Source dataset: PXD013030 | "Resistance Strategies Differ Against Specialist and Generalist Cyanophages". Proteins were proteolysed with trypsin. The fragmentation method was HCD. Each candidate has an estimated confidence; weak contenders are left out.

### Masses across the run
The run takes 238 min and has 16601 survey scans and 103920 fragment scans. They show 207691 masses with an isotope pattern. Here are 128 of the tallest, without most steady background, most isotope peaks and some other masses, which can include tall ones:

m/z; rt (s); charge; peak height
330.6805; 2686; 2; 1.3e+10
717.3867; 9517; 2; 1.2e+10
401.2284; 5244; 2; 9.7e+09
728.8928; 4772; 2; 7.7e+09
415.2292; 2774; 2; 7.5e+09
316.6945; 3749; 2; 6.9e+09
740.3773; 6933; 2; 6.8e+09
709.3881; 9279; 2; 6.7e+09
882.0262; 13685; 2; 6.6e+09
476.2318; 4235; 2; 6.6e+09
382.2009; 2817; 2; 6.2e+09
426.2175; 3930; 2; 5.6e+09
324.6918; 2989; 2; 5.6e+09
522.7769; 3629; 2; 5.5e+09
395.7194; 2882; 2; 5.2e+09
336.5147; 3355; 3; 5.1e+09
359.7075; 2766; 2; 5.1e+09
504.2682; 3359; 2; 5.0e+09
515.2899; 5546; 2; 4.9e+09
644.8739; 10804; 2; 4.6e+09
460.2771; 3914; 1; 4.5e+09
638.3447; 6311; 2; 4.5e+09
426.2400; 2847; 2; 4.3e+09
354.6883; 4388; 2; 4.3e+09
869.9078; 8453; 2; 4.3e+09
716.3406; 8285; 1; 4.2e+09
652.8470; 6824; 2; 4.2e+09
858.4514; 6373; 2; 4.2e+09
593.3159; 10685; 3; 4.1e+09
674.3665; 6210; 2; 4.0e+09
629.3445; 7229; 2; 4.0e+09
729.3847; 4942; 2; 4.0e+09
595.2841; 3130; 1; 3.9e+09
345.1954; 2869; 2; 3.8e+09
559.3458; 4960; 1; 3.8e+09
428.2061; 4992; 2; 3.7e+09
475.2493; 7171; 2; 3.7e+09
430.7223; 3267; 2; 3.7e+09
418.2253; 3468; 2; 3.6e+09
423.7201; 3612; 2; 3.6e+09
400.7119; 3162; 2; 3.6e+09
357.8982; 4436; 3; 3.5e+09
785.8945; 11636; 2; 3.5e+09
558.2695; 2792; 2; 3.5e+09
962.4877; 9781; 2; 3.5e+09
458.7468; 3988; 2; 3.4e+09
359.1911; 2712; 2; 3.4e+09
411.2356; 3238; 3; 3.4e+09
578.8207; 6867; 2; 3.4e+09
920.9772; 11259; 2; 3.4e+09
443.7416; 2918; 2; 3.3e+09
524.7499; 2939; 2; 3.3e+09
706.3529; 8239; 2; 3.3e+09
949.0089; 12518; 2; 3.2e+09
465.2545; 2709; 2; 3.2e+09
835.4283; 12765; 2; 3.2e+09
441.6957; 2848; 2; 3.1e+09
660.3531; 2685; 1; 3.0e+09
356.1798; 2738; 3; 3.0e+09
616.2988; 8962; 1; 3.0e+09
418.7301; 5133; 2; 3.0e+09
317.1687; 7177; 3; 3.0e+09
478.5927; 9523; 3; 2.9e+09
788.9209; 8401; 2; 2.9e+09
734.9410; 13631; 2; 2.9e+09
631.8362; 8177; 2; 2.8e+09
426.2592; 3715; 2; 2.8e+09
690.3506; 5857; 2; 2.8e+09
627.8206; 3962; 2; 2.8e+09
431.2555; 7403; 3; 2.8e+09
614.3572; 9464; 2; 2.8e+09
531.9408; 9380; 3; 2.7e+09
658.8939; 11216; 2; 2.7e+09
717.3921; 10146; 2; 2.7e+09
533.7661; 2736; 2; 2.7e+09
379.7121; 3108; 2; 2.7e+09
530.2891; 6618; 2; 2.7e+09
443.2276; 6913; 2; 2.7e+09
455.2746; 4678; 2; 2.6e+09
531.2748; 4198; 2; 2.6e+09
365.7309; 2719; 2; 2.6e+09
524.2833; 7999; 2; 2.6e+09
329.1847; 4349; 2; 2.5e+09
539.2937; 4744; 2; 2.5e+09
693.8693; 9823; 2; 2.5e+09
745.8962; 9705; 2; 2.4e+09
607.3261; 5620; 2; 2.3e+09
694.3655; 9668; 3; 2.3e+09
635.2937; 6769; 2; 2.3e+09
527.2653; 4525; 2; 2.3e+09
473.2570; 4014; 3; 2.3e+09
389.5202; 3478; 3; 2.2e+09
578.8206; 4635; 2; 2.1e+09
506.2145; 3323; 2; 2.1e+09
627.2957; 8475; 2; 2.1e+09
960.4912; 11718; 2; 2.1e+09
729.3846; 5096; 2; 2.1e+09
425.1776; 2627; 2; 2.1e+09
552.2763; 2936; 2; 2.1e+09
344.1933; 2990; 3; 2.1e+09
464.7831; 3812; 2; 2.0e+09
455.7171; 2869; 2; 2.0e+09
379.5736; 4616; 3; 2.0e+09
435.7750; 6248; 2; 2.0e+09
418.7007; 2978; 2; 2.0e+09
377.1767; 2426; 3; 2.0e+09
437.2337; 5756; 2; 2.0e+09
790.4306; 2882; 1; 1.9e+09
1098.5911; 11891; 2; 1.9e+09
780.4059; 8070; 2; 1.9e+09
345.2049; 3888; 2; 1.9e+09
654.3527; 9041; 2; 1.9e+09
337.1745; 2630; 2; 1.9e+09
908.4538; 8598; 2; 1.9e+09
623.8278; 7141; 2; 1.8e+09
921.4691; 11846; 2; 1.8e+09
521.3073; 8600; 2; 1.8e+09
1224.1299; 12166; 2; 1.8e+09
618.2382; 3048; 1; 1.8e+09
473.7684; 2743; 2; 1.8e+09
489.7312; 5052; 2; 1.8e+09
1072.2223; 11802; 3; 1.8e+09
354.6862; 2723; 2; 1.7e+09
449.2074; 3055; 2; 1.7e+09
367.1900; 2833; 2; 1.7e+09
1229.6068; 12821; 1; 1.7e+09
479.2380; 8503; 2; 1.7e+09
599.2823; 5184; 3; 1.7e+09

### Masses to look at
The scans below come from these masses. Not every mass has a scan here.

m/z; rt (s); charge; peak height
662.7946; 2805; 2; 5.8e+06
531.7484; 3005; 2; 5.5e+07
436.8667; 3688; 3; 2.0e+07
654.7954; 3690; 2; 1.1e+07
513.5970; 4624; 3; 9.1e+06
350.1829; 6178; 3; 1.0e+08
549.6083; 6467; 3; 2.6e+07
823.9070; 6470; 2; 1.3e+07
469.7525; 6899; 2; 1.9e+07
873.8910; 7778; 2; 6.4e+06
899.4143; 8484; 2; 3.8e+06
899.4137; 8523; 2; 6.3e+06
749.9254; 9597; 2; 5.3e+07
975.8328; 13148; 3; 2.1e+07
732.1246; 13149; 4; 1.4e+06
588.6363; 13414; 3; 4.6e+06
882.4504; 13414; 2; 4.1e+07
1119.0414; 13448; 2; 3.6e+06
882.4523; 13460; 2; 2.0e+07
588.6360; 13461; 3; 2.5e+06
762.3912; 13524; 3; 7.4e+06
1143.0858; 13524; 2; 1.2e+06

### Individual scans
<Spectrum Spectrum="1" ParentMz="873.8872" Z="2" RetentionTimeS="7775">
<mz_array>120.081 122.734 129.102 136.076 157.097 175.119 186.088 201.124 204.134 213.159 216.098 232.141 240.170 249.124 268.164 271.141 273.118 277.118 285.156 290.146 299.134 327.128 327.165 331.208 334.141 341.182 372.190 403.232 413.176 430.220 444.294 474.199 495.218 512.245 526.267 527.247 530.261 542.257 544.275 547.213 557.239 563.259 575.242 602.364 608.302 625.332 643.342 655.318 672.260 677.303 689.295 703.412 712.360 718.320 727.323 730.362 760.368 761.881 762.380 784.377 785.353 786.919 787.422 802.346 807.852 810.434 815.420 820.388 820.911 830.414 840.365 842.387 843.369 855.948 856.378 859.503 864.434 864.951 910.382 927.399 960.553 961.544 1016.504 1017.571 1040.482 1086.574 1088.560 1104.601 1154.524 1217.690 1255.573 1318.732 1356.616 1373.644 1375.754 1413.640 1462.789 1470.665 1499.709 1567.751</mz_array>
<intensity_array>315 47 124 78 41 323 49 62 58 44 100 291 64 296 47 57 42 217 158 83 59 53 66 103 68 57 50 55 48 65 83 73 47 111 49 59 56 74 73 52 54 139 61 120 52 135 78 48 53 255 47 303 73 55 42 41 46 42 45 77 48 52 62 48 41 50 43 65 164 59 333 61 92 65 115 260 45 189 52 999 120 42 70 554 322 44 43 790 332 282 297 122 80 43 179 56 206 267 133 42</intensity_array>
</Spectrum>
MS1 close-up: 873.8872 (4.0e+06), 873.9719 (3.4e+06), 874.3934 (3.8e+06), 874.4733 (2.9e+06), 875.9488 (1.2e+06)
Fragment ions: 120.081 = immonium F | 136.076 = immonium Y | 175.119 = y1 | 216.098 = GGT internal | 249.124 = a2 | 273.118 = y2-NH3 | 277.118 = b2 | 290.146 = y2 | 334.141 = b3 | 403.232 = y3 | 474.199 = b5-H2O | 563.259 = y4 | 575.242 = b6-H2O | 677.303 = y5 | 689.295 = b7-H2O | 727.323 = y13-NH3²⁺ | 820.388 = b8 | 840.365 = y6 | 927.399 = y7 | 1040.482 = y8 | 1154.524 = y9 | 1255.573 = y10 | 1356.616 = y11 | 1413.640 = y12 | 1470.665 = y13
Possible sequences:
- FEGGTTNLSYNC[+57.0215]LDR	0.90

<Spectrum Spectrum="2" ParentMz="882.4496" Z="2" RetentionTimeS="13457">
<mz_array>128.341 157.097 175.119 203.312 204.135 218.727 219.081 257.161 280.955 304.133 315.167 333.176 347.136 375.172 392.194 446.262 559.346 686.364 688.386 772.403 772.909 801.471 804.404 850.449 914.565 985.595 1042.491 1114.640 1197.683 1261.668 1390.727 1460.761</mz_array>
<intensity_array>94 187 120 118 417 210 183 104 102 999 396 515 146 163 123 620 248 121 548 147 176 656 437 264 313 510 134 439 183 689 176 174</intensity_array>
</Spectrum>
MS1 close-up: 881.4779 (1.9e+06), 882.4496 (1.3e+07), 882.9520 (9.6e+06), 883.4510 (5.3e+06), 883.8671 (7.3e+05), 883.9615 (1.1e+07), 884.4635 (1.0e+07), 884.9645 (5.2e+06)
Fragment ions: 157.097 = b2 | 204.135 = y2 | 219.081 = M[+15.9949]A internal | 304.133 = b3 | 315.167 = y3-H2O | 333.176 = y3 | 347.136 = M[+15.9949]AQ internal | 375.172 = b4 | 446.262 = y4 | 559.346 = y5 | 686.364 = y12-H2O²⁺ | 688.386 = y6 | 772.403 = y14-CH4SO²⁺ | 772.909 = y14-CH4SO²⁺ M+1 | 801.471 = y7 | 804.404 = y14²⁺ | 850.449 = p-CH4SO²⁺ | 914.565 = y8 | 985.595 = y9 | 1114.640 = y10 | 1261.668 = y11 | 1460.761 = y13
Possible sequences:
- GVM[+15.9949]AQM[+15.9949]EALLELLEGK	0.99

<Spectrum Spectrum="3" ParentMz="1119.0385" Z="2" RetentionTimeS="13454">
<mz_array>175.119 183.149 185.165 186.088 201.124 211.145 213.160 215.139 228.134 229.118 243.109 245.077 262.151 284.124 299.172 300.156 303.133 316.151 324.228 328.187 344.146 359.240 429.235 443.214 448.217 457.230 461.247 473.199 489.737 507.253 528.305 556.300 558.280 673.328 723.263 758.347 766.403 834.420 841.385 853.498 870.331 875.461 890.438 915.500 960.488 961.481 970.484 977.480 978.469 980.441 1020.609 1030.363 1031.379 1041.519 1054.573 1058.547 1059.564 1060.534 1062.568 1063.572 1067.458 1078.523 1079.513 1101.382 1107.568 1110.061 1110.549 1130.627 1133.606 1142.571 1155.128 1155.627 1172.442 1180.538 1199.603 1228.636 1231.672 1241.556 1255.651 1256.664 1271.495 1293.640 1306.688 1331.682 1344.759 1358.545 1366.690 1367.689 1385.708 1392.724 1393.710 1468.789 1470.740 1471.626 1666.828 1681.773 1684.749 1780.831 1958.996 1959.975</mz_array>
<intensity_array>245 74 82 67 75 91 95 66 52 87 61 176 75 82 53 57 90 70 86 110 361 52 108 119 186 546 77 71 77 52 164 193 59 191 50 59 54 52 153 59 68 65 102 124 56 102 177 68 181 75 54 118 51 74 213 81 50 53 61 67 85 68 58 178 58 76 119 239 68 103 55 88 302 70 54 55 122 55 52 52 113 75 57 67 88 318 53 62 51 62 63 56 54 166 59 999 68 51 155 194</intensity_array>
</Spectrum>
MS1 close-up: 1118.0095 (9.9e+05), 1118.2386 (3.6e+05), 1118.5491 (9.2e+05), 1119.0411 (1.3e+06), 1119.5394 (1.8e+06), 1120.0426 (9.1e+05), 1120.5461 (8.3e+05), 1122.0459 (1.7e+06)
Fragment ions: 175.119 = y1 | 185.165 = a2 | 213.160 = b2 | 262.151 = y2 | 324.228 = PIL internal | 328.187 = b3 | 344.146 = VDE internal | 429.235 = a4 | 443.214 = VDEV internal | 448.217 = y4 | 457.230 = b4 | 528.305 = a5 | 556.300 = b5 | 723.263 = y6 | 841.385 = y15²⁺ | 870.331 = y7 | 1030.363 = y8 | 1172.442 = y10 | 1271.495 = y11 | 1358.545 = y12 | 1471.626 = y13 | 1681.773 = y15 | 1780.831 = y16
Possible sequences:
- LVDEVPILSVAAC[+57.0215]FC[+57.0215]DGESR	0.99

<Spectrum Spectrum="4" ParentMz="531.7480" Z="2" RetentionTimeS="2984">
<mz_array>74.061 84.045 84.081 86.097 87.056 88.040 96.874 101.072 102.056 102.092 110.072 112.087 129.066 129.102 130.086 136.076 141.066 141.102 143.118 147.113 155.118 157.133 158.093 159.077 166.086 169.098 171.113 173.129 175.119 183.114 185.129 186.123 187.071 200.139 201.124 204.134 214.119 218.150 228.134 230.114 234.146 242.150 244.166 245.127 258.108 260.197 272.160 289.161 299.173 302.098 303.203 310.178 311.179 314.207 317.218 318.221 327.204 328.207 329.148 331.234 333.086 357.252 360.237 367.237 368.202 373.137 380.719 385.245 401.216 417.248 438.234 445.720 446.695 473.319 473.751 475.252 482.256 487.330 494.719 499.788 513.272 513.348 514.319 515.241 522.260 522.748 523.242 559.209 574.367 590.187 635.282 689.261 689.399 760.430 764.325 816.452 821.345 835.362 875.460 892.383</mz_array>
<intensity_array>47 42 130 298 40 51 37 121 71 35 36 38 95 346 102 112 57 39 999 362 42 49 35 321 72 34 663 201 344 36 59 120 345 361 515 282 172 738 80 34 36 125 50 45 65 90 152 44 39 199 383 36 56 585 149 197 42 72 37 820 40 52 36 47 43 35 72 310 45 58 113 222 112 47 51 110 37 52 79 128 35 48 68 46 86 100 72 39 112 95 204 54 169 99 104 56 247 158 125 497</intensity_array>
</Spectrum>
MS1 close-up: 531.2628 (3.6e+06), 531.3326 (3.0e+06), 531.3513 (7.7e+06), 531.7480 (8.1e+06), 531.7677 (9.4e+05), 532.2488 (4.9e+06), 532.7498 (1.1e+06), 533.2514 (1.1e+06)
Fragment ions: 84.045 = immonium E-H2O | 88.040 = immonium D | 102.056 = immonium E | 143.118 = a2 | 171.113 = b2 | 186.123 = y1-H2O | 204.134 = y1 | 228.134 = VAG internal | 242.150 = b3 | 258.108 = AGE internal | 299.173 = b4 | 303.203 = y2 | 333.086 = C[+57.0215]GD internal | 446.695 = y8²⁺ | 475.252 = y4 | 522.748 = p-H2O²⁺ | 635.282 = y5 | 764.325 = y6 | 821.345 = y7 | 892.383 = y8
Possible sequences:
- AVAGEC[+57.0215]GDVK[+57.0215]	0.20
- AVAGEC[+57.0215]GD[+57.0215]VK	0.15
The fragments leave the site open.

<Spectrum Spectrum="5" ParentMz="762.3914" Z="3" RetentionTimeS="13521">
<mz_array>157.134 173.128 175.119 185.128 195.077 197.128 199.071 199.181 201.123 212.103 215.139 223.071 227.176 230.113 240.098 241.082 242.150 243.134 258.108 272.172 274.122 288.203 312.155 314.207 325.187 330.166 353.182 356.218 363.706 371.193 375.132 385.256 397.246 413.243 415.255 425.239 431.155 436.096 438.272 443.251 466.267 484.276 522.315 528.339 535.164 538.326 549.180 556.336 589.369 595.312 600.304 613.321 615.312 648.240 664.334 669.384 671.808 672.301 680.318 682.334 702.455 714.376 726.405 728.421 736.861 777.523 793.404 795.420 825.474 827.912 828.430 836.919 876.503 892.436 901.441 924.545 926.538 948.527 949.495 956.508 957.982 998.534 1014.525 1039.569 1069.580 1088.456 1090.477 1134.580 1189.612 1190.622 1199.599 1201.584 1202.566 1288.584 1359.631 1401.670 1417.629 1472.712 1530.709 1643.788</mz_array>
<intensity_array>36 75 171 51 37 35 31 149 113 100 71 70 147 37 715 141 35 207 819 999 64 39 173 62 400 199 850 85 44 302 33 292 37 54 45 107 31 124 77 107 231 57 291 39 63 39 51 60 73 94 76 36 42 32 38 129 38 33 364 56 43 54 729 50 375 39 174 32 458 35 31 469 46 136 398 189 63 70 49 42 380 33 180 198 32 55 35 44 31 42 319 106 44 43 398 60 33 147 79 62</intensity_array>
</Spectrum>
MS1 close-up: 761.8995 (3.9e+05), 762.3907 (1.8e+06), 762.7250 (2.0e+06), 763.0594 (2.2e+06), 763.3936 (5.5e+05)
Fragment ions: 173.128 = SL-CO internal | 175.119 = y1 | 199.181 = IL-CO internal | 201.123 = SL internal | 215.139 = LE-CO internal | 227.176 = IL internal | 230.113 = a2 | 240.098 = b2-H2O | 241.082 = b2-NH3 | 242.150 = QI internal | 243.134 = LE internal | 258.108 = b2 | 272.172 = y2 | 274.122 = LC[+57.0215] internal | 312.155 = LES-H2O internal | 314.207 = SLL internal | 330.166 = LES internal | 353.182 = b3-H2O | 356.218 = ILE internal | 363.706 = y6²⁺ | 371.193 = b3 | 375.132 = C[+57.0215]DV internal | 385.256 = y3 | 413.243 = y7²⁺ | 436.096 = C[+57.0215]C[+57.0215]D internal | 443.251 = ILES internal | 466.267 = b4-H2O | 484.276 = b4 | 522.315 = y4 | 535.164 = C[+57.0215]C[+57.0215]DV internal | 549.180 = LC[+57.0215]C[+57.0215]D internal | 595.312 = b5-H2O | 600.304 = y10²⁺ | 613.321 = b5 | 669.384 = y5 | 671.808 = y11-NH3²⁺ | 680.318 = y11²⁺ | 682.334 = b6-H2O | 726.405 = y6 | 736.861 = y12²⁺ | 793.404 = y13²⁺ | 795.420 = b7-H2O | 825.474 = y7 | 827.912 = y14-H2O²⁺ | 836.919 = y14²⁺ | 892.436 = y15-H2O²⁺ | 901.441 = y15²⁺ | 924.545 = y8 | 957.982 = y16²⁺ | 1014.525 = y17²⁺ | 1039.569 = y9 | 1199.599 = y10 | 1359.631 = y11 | 1472.712 = y12
Possible sequences:
- EQILESLLC[+57.0215]C[+57.0215]DVVGFHIPR	0.90

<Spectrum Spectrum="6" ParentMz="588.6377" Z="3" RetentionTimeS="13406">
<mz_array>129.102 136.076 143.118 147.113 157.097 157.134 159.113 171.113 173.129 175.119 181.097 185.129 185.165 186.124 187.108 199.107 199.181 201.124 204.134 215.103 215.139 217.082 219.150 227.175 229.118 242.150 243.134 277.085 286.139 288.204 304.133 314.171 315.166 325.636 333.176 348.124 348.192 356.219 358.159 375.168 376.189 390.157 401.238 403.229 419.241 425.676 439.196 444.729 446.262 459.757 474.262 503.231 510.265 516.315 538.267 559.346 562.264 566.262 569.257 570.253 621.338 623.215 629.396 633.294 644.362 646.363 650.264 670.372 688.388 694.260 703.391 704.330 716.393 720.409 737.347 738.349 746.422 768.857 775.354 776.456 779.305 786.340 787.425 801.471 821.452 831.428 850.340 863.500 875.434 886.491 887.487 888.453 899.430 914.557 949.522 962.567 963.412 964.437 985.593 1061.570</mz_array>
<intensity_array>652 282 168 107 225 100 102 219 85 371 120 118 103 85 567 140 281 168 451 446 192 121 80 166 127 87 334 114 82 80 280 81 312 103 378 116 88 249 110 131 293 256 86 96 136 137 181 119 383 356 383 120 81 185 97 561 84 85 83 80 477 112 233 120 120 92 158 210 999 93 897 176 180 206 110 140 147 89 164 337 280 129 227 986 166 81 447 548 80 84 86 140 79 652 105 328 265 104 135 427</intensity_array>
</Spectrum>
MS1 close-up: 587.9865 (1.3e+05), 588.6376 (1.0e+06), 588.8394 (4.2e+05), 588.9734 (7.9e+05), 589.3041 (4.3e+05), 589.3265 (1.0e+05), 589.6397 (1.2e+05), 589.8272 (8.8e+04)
The same neutral mass as scan 2, in a different charge state. The peaks in common include that scan's y2, y3, y4, y5, y6, y7, y8 and y9.
Fragment ions: 129.102 = a2 | 147.113 = y1 | 157.097 = b2 | 186.124 = y2-H2O | 187.108 = y2-NH3 | 204.134 = y2 | 304.133 = b3 | 314.171 = EAL internal | 315.166 = y3-H2O | 333.176 = y3 | 348.124 = M[+15.9949]EA internal | 356.219 = LLE internal | 375.168 = b4 | 401.238 = y7²⁺ | 446.262 = y4 | 503.231 = b5 | 559.346 = y5 | 650.264 = b6 | 670.372 = y6-H2O | 688.388 = y6 | 779.305 = b7 | 786.340 = b8-CH4SO | 801.471 = y7 | 850.340 = b8 | 899.430 = b9-CH4SO | 914.557 = y8 | 985.593 = y9
Possible sequences:
- GVM[+15.9949]AQM[+15.9949]EALLELLEGK	0.99

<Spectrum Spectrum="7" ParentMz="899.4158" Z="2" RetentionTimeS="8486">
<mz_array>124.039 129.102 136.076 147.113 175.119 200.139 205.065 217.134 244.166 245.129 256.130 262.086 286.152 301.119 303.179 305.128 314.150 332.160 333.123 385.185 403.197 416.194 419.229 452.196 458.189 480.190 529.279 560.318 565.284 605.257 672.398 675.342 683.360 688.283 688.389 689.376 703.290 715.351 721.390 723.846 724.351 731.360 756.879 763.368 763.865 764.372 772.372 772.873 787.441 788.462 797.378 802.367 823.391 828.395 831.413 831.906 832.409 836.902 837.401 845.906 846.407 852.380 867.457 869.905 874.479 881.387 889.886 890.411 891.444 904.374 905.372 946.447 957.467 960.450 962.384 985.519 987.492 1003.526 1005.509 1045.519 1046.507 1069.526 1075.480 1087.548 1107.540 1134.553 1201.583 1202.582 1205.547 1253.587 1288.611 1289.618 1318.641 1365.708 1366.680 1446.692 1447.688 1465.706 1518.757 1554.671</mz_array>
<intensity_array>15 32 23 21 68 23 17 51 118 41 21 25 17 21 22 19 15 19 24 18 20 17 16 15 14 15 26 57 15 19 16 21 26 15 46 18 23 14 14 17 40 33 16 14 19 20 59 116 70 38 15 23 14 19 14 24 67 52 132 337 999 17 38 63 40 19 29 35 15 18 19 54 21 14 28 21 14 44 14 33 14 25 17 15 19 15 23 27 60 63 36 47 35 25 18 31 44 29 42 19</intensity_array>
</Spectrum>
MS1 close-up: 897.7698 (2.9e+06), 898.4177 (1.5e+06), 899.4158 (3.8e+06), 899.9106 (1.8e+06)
Fragment ions: 129.102 = y1-H2O | 147.113 = y1 | 205.065 = b2 | 244.166 = y2 | 262.086 = b3 | 305.128 = a4 | 333.123 = b4 | 416.194 = b5-CH4SO | 452.196 = a5 | 480.190 = b5 | 529.279 = b6-CH4SO | 724.351 = y13-H2O²⁺ | 731.360 = y7 | 797.378 = y15²⁺ | 852.380 = b8 | 890.411 = p-H2O²⁺ | 946.447 = y9 | 1045.519 = y10 | 1205.547 = y11 | 1318.641 = y12 | 1447.688 = y13-H2O | 1465.706 = y13 | 1554.671 = b15
Possible sequences:
- GM[+15.9949]GAFLC[+57.0215]VSQGSDLDPK	0.90

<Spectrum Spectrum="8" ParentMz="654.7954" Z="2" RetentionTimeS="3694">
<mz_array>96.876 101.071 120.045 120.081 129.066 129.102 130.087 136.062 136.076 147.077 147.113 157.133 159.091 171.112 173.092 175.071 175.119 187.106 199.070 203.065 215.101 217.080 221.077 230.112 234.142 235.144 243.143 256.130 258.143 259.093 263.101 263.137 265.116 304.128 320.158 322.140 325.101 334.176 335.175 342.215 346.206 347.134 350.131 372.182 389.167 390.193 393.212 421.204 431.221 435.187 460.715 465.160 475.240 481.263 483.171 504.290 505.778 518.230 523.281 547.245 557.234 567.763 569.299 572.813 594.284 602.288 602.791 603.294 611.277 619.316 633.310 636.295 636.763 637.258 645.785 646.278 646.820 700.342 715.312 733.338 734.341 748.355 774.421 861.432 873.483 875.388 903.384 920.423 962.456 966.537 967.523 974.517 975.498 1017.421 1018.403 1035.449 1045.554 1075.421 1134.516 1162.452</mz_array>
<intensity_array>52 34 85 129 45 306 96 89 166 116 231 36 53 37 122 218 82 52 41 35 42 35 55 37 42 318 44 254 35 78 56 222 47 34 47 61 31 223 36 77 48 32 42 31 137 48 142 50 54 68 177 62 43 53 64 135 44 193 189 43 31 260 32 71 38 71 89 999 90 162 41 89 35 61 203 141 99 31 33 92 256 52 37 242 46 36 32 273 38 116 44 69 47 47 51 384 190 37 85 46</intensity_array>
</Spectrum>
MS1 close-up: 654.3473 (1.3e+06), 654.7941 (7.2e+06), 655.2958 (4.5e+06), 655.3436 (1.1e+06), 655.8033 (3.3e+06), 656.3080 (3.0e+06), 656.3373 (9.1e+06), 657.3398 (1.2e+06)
Fragment ions: 129.102 = y1-H2O | 130.087 = y1-NH3 | 147.077 = a2 | 147.113 = y1 | 159.091 = immonium W | 175.071 = b2 | 234.142 = y2 | 256.130 = b3-H2O | 389.167 = b4 | 460.715 = y7²⁺ | 504.290 = y4 | 518.230 = y8²⁺ | 557.234 = b5-H2O | 567.763 = y9²⁺ | 602.288 = y5-NH3 | 611.277 = y10²⁺ | 619.316 = y5 | 645.785 = p-H2O²⁺ | 646.278 = p-NH3²⁺ | 734.341 = y6 | 920.423 = y7 | 1035.449 = y8 | 1134.516 = y9
Possible sequences:
- SSVDWDDRNSK	0.99
Looks chimeric with: YVAIKEEEAQK/2 at m/z 654.35, with 263.137 = b2 | 334.176 = b3 | 346.206 = y3 | 733.338 = y6 | 861.432 = y7 | 974.517 = y8 | 1045.554 = y9

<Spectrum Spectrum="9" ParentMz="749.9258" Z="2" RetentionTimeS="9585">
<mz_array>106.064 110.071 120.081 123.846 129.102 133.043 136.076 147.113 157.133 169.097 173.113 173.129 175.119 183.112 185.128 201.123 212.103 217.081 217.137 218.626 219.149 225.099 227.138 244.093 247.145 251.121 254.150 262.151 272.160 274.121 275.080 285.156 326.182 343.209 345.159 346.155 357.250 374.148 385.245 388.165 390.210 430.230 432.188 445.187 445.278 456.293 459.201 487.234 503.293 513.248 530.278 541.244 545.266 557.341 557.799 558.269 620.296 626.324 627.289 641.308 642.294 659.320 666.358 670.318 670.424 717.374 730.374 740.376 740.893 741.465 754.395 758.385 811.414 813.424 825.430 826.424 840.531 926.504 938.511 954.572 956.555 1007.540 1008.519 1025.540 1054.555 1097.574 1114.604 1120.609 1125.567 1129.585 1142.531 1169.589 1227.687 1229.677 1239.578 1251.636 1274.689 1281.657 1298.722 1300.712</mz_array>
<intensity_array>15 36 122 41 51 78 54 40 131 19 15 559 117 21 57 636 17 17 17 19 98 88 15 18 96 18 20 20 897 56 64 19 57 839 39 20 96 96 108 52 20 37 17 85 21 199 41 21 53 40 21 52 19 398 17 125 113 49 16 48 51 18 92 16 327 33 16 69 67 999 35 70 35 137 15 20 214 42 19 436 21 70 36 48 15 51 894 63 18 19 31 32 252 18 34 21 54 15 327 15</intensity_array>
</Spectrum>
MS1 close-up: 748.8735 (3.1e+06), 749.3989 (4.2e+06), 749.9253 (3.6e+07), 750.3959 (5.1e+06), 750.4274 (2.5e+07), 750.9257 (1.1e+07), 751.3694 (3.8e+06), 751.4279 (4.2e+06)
Fragment ions: 133.043 = immonium C(cam) | 157.133 = AI-CO internal | 169.097 = PA internal | 173.129 = a2 | 175.119 = y1 | 183.112 = b2-H2O | 185.128 = AI internal | 201.123 = b2 | 254.150 = b3-H2O | 272.160 = b3 | 274.121 = IC[+57.0215] internal | 275.080 = C[+57.0215]N internal | 285.156 = NVA internal | 326.182 = y3-NH3 | 343.209 = y3 | 345.159 = AIC[+57.0215] internal | 357.250 = a4 | 374.148 = C[+57.0215]NV internal | 385.245 = b4 | 388.165 = IC[+57.0215]N internal | 445.187 = C[+57.0215]NVA internal | 456.293 = y4 | 459.201 = AIC[+57.0215]N internal | 487.234 = IC[+57.0215]NV internal | 557.341 = y5 | 557.799 = y10²⁺ | 641.308 = b6-H2O | 642.294 = b6-NH3 | 659.320 = b6 | 670.424 = y6 | 740.376 = b7-H2O | 741.465 = y7 | 758.385 = b7 | 811.414 = b8-H2O | 840.531 = y8 | 954.572 = y9 | 1025.540 = b10-H2O | 1097.574 = y10-NH3 | 1114.604 = y10 | 1227.687 = y11 | 1298.722 = y12
Possible sequences:
- TVAIC[+57.0215]NVALTIPAR	0.99

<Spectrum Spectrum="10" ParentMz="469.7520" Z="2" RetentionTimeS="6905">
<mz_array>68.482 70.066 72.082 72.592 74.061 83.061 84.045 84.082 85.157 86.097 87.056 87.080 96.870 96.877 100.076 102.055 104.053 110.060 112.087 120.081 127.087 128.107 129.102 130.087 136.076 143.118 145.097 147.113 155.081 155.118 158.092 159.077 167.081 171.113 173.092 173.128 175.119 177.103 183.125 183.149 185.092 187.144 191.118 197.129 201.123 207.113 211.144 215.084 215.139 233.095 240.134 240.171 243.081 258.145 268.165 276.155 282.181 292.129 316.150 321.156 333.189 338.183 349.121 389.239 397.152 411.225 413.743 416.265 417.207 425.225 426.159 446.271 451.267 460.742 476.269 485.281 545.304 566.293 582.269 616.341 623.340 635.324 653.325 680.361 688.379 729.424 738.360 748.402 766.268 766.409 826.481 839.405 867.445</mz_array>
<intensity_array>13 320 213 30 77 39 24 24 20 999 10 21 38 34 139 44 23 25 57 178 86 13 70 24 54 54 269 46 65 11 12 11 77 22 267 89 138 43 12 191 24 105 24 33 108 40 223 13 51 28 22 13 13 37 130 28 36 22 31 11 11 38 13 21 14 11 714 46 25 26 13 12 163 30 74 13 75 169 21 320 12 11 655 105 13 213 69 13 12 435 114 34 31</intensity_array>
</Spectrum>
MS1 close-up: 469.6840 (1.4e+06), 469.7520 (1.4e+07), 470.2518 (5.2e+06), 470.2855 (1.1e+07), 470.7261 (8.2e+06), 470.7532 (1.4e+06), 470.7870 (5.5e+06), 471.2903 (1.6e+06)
Fragment ions: 74.061 = immonium T | 86.097 = immonium L/I | 112.087 = immonium R-NH3 | 136.076 = immonium Y | 145.097 = a2 | 155.081 = b2-H2O | 158.092 = y1-NH3 | 173.092 = b2 | 173.128 = LS-CO internal | 175.119 = y1 | 187.144 = TL-CO internal | 197.129 = TL-H2O internal | 201.123 = LS internal | 215.139 = TL internal | 268.165 = b3-H2O | 316.150 = LSD internal | 321.156 = y2-NH3 | 338.183 = y2 | 425.225 = y7-H2O²⁺ | 451.267 = y3 | 460.742 = p-H2O²⁺ | 566.293 = y4 | 653.325 = y5 | 748.402 = y6-H2O | 766.409 = y6
Possible sequences:
- ATLSDLYR	0.99

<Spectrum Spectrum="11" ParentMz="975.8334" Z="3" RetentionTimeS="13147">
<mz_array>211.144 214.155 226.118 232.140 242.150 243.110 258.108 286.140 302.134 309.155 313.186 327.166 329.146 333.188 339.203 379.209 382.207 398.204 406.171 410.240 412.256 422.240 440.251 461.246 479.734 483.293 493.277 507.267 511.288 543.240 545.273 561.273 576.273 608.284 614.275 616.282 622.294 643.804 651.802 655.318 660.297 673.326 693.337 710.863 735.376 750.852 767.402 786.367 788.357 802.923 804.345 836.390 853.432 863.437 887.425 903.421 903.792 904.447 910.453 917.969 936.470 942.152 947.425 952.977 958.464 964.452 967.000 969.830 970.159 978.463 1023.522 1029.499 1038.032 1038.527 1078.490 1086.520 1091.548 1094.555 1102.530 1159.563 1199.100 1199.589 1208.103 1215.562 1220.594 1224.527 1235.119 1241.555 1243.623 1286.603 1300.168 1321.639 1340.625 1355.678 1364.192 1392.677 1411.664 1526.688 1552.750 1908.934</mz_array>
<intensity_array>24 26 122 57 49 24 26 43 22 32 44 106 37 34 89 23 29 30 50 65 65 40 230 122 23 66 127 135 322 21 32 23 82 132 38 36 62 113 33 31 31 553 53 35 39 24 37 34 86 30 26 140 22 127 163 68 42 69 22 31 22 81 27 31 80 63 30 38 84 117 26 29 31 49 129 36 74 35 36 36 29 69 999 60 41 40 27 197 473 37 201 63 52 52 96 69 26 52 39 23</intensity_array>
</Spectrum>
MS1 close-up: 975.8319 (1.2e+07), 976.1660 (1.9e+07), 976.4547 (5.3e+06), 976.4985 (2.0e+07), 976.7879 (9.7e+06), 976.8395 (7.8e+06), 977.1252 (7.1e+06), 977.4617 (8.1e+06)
Fragment ions: 214.155 = QL-CO internal | 226.118 = PQ internal | 232.140 = y2 | 242.150 = QL internal | 302.134 = ATE internal | 309.155 = b3-H2O | 313.186 = QLA internal | 327.166 = b3 | 339.203 = PQL internal | 379.209 = y3 | 410.240 = PQLA internal | 412.256 = a4 | 422.240 = b4-H2O | 440.251 = b4 | 483.293 = a5 | 493.277 = b5-H2O | 507.267 = y4 | 511.288 = b5 | 622.294 = y5 | 710.863 = b13²⁺ | 735.376 = y6 | 767.402 = b14²⁺ | 802.923 = b15²⁺ | 863.437 = y7 | 904.447 = b9-H2O | 917.969 = b17²⁺ | 942.152 = y25³⁺ | 952.977 = y16²⁺ | 969.830 = p-H2O³⁺ | 970.159 = p-NH3³⁺ | 978.463 = y8 | 1038.032 = y18²⁺ | 1038.527 = y18²⁺ M+1 | 1091.548 = y9 | 1159.563 = y20²⁺ | 1199.100 = y21-H2O²⁺ | 1199.589 = y21-NH3²⁺ | 1208.103 = y21²⁺ | 1220.594 = y10 | 1243.623 = y22²⁺ | 1300.168 = y23²⁺ | 1321.639 = y11 | 1355.678 = y24-NH3²⁺ | 1364.192 = y24²⁺ | 1392.677 = y12
Possible sequences:
- TPQLAPNEAVRDQIATEIDQIDQFGR	0.99

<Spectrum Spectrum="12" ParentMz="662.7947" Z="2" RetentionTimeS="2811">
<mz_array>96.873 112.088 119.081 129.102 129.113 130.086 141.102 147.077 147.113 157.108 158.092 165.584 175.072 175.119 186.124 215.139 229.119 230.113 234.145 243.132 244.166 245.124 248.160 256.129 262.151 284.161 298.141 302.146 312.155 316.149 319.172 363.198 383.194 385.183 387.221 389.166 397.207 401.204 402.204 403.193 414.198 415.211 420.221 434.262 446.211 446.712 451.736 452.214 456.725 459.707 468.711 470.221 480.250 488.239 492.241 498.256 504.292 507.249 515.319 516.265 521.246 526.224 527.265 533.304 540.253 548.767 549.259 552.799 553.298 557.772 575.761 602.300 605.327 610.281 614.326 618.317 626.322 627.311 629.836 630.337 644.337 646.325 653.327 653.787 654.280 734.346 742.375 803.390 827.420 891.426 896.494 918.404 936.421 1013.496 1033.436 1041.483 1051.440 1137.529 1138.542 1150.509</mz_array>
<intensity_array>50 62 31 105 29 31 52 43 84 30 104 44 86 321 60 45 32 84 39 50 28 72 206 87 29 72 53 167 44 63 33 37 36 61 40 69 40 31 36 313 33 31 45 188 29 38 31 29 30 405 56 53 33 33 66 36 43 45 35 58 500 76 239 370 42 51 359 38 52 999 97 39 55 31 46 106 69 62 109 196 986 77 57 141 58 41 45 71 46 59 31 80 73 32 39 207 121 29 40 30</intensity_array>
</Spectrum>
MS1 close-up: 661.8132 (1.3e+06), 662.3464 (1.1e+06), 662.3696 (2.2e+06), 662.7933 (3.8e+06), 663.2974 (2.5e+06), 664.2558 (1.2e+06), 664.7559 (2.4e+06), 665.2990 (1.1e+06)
Relative to scan 8, the neutral mass is about 16.00 Da heavier. The peaks in common include scan 8's b2, b4, y1, y2, y4 and y6. Shifted by that mass, divided by the ion's charge: scan 8's y7 to 936.421, y7²⁺ to 468.711, y8 to 1051.440, y8²⁺ to 526.224, y9 to 1150.509.
Fragment ions: 112.088 = immonium R-NH3 | 129.102 = y1-H2O | 129.113 = immonium R | 130.086 = y1-NH3 | 147.077 = a2 | 147.113 = y1 | 175.072 = b2 | 234.145 = y2 | 256.129 = b3-H2O | 389.166 = b4 | 459.707 = y7-H2O²⁺ | 468.711 = y7²⁺ | 504.292 = y4 | 526.224 = y8²⁺ | 575.761 = y9²⁺ | 602.300 = y5-NH3 | 610.281 = y10-H2O²⁺ | 653.787 = p-H2O²⁺ | 654.280 = p-NH3²⁺ | 734.346 = y6 | 918.404 = y7-H2O | 936.421 = y7 | 1033.436 = y8-H2O | 1051.440 = y8 | 1150.509 = y9
Possible sequences:
- SSVDW[+15.9949]DDRNSK	0.90

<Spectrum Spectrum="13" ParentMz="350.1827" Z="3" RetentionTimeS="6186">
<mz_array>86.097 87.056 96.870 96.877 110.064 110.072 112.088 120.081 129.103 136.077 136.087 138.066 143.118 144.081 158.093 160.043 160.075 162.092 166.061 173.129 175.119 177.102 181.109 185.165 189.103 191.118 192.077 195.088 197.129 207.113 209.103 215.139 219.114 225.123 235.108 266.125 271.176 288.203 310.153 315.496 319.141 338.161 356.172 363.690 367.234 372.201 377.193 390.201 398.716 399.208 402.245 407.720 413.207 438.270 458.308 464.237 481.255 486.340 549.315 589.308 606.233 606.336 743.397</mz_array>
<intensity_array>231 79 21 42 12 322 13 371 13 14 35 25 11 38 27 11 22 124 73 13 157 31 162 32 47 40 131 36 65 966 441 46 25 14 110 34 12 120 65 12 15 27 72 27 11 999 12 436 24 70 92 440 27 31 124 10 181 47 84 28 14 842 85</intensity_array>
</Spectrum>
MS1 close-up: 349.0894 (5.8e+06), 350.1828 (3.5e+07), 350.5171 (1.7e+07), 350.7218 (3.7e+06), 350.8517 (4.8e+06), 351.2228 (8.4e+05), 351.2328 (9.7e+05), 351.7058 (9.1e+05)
Fragment ions: 86.097 = immonium L/I | 87.056 = immonium N | 110.072 = immonium H | 112.088 = immonium R-NH3 | 120.081 = immonium F | 158.093 = y1-NH3 | 175.119 = y1 | 181.109 = AH-CO internal | 191.118 = FA-CO internal | 195.088 = HG internal | 207.113 = a2 | 209.103 = AH internal | 219.114 = FA internal | 235.108 = b2 | 266.125 = AHG internal | 271.176 = y2-NH3 | 288.203 = y2 | 319.141 = GFN internal | 356.172 = FAH internal | 363.690 = y6-NH3²⁺ | 372.201 = y6²⁺ | 399.208 = y7-NH3²⁺ | 402.245 = y3 | 407.720 = y7²⁺ | 481.255 = y8²⁺ | 549.315 = y4 | 589.308 = y5-NH3 | 606.336 = y5 | 743.397 = y6
Possible sequences:
- SFAHGFNIR	0.99

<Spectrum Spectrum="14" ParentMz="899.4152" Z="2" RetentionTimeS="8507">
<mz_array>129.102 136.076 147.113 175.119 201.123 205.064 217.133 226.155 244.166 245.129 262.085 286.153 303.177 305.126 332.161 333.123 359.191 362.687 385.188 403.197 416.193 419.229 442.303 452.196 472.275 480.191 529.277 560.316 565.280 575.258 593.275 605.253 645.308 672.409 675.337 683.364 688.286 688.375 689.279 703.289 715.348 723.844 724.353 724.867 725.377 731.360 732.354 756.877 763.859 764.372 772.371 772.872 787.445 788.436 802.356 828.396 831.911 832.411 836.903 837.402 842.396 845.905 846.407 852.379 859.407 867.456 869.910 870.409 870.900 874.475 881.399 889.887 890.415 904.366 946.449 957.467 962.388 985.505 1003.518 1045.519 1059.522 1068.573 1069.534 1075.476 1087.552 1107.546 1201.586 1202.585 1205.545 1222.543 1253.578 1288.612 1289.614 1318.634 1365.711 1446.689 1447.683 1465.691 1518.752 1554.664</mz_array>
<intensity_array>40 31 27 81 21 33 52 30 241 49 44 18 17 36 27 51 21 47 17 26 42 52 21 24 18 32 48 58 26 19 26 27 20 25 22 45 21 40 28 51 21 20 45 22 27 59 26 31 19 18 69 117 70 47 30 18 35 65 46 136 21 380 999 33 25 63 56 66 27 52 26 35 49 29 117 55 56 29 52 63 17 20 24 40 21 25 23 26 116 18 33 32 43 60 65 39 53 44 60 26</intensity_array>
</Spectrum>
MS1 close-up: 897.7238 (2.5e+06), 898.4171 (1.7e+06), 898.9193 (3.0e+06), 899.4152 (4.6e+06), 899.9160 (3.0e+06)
The same precursor as scan 7 and at about the same time. Shared peaks include that scan's y1, y2, y7, y9, y10, y11, y12 and y13.
Fragment ions: 129.102 = y1-H2O | 147.113 = y1 | 205.064 = b2 | 226.155 = y2-H2O | 244.166 = y2 | 262.085 = b3 | 305.126 = a4 | 333.123 = b4 | 359.191 = y3 | 416.193 = b5-CH4SO | 452.196 = a5 | 472.275 = y4 | 480.191 = b5 | 529.277 = b6-CH4SO | 565.280 = a6 | 575.258 = b6-H2O | 593.275 = b6 | 724.353 = y13-H2O²⁺ | 731.360 = y7 | 842.396 = y8-NH3 | 852.379 = b8 | 859.407 = y8 | 870.900 = y16²⁺ | 890.415 = p-H2O²⁺ | 946.449 = y9 | 1045.519 = y10 | 1205.545 = y11 | 1318.634 = y12 | 1447.683 = y13-H2O | 1465.691 = y13 | 1554.664 = b15
Possible sequences:
- GM[+15.9949]GAFLC[+57.0215]VSQGSDLDPK	0.99

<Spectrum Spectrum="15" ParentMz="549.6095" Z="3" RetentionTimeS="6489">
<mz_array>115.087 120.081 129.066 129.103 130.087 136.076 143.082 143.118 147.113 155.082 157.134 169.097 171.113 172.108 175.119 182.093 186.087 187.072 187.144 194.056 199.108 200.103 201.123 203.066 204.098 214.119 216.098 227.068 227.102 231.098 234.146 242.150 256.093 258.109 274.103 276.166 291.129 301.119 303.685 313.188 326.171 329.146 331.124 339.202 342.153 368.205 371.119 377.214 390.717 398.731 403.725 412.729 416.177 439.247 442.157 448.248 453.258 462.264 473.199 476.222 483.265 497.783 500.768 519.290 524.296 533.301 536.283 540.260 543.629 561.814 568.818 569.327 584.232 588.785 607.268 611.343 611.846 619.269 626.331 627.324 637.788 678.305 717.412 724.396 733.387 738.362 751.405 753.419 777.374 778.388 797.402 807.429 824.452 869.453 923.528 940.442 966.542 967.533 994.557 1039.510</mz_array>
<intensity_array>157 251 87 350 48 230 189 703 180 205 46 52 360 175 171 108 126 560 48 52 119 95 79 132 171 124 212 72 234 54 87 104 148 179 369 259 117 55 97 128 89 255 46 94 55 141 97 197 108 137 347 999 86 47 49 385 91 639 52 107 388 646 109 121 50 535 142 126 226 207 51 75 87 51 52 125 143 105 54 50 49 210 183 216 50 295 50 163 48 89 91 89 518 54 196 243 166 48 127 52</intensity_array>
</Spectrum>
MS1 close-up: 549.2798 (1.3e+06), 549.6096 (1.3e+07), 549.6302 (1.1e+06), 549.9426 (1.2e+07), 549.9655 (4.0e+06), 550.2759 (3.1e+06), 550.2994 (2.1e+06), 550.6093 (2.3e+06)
Fragment ions: 136.076 = immonium Y | 143.118 = a2 | 171.113 = b2 | 175.119 = y1 | 276.166 = y2 | 588.785 = y10²⁺ | 607.268 = y5 | 678.305 = y6 | 738.362 = y13²⁺ | 777.374 = y7 | 869.453 = b8 | 940.442 = y8 | 1039.510 = y9
Possible sequences:
- AVGIEHVYVATDDTR as its M+1 isotope	0.90

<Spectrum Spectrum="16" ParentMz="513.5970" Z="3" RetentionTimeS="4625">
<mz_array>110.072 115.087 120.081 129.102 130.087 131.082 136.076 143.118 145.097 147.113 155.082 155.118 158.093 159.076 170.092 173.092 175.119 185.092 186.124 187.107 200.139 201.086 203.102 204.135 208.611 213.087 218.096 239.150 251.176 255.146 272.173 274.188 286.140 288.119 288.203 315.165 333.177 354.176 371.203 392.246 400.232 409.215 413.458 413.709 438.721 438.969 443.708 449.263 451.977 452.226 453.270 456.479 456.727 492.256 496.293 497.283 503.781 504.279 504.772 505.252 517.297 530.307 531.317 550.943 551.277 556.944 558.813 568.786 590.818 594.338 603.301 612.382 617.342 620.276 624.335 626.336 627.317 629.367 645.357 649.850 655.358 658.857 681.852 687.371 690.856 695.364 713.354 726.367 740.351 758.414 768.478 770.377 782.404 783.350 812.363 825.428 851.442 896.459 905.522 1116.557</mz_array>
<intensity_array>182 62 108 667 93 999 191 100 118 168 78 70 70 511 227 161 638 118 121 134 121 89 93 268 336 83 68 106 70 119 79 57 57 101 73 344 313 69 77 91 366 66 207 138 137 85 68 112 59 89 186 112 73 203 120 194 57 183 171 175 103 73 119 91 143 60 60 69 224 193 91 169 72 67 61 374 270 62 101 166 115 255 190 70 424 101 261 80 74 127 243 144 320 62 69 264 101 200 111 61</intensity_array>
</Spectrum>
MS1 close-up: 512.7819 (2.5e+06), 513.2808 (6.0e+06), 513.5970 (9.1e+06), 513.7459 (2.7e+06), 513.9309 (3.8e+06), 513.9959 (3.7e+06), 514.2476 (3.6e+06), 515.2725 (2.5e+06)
Fragment ions: 110.072 = immonium H | 131.082 = a2 | 158.093 = y1-NH3 | 159.076 = b2 | 175.119 = y1 | 288.119 = b3 | 400.232 = y3 | 453.270 = y8²⁺ | 496.293 = y4-NH3 | 517.297 = y10²⁺ | 590.818 = y11²⁺ | 594.338 = y12-CH4SO²⁺ | 612.382 = y5 | 626.336 = y12²⁺ | 658.857 = y13-CH4SO²⁺ | 681.852 = y13-H2O²⁺ | 690.856 = y13²⁺ | 726.367 = y14²⁺ | 768.478 = y7 | 905.522 = y8
Possible sequences:
- SAEAM[+15.9949]GAHGVVLPQR	0.99

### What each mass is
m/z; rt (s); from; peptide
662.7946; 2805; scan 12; SSVDW[+15.9949]DDRNSK
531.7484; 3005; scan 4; AVAGEC[+57.0215]GDVK[+57.0215] (only a guess)
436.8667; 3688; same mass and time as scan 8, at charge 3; SSVDWDDRNSK
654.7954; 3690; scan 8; SSVDWDDRNSK
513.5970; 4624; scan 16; SAEAM[+15.9949]GAHGVVLPQR
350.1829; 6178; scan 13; SFAHGFNIR
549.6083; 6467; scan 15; AVGIEHVYVATDDTR as its M+1 isotope
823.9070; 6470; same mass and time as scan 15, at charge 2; AVGIEHVYVATDDTR as its M+1 isotope
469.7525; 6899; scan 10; ATLSDLYR
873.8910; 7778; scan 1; FEGGTTNLSYNC[+57.0215]LDR
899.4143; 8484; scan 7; GM[+15.9949]GAFLC[+57.0215]VSQGSDLDPK
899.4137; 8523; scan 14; GM[+15.9949]GAFLC[+57.0215]VSQGSDLDPK
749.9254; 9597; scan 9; TVAIC[+57.0215]NVALTIPAR
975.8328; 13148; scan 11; TPQLAPNEAVRDQIATEIDQIDQFGR
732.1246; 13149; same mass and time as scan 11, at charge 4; TPQLAPNEAVRDQIATEIDQIDQFGR
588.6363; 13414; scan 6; GVM[+15.9949]AQM[+15.9949]EALLELLEGK
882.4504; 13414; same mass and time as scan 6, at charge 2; GVM[+15.9949]AQM[+15.9949]EALLELLEGK
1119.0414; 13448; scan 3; LVDEVPILSVAAC[+57.0215]FC[+57.0215]DGESR
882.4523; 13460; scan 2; GVM[+15.9949]AQM[+15.9949]EALLELLEGK
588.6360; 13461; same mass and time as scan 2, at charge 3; GVM[+15.9949]AQM[+15.9949]EALLELLEGK
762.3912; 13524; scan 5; EQILESLLC[+57.0215]C[+57.0215]DVVGFHIPR
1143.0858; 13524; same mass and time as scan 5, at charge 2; EQILESLLC[+57.0215]C[+57.0215]DVVGFHIPR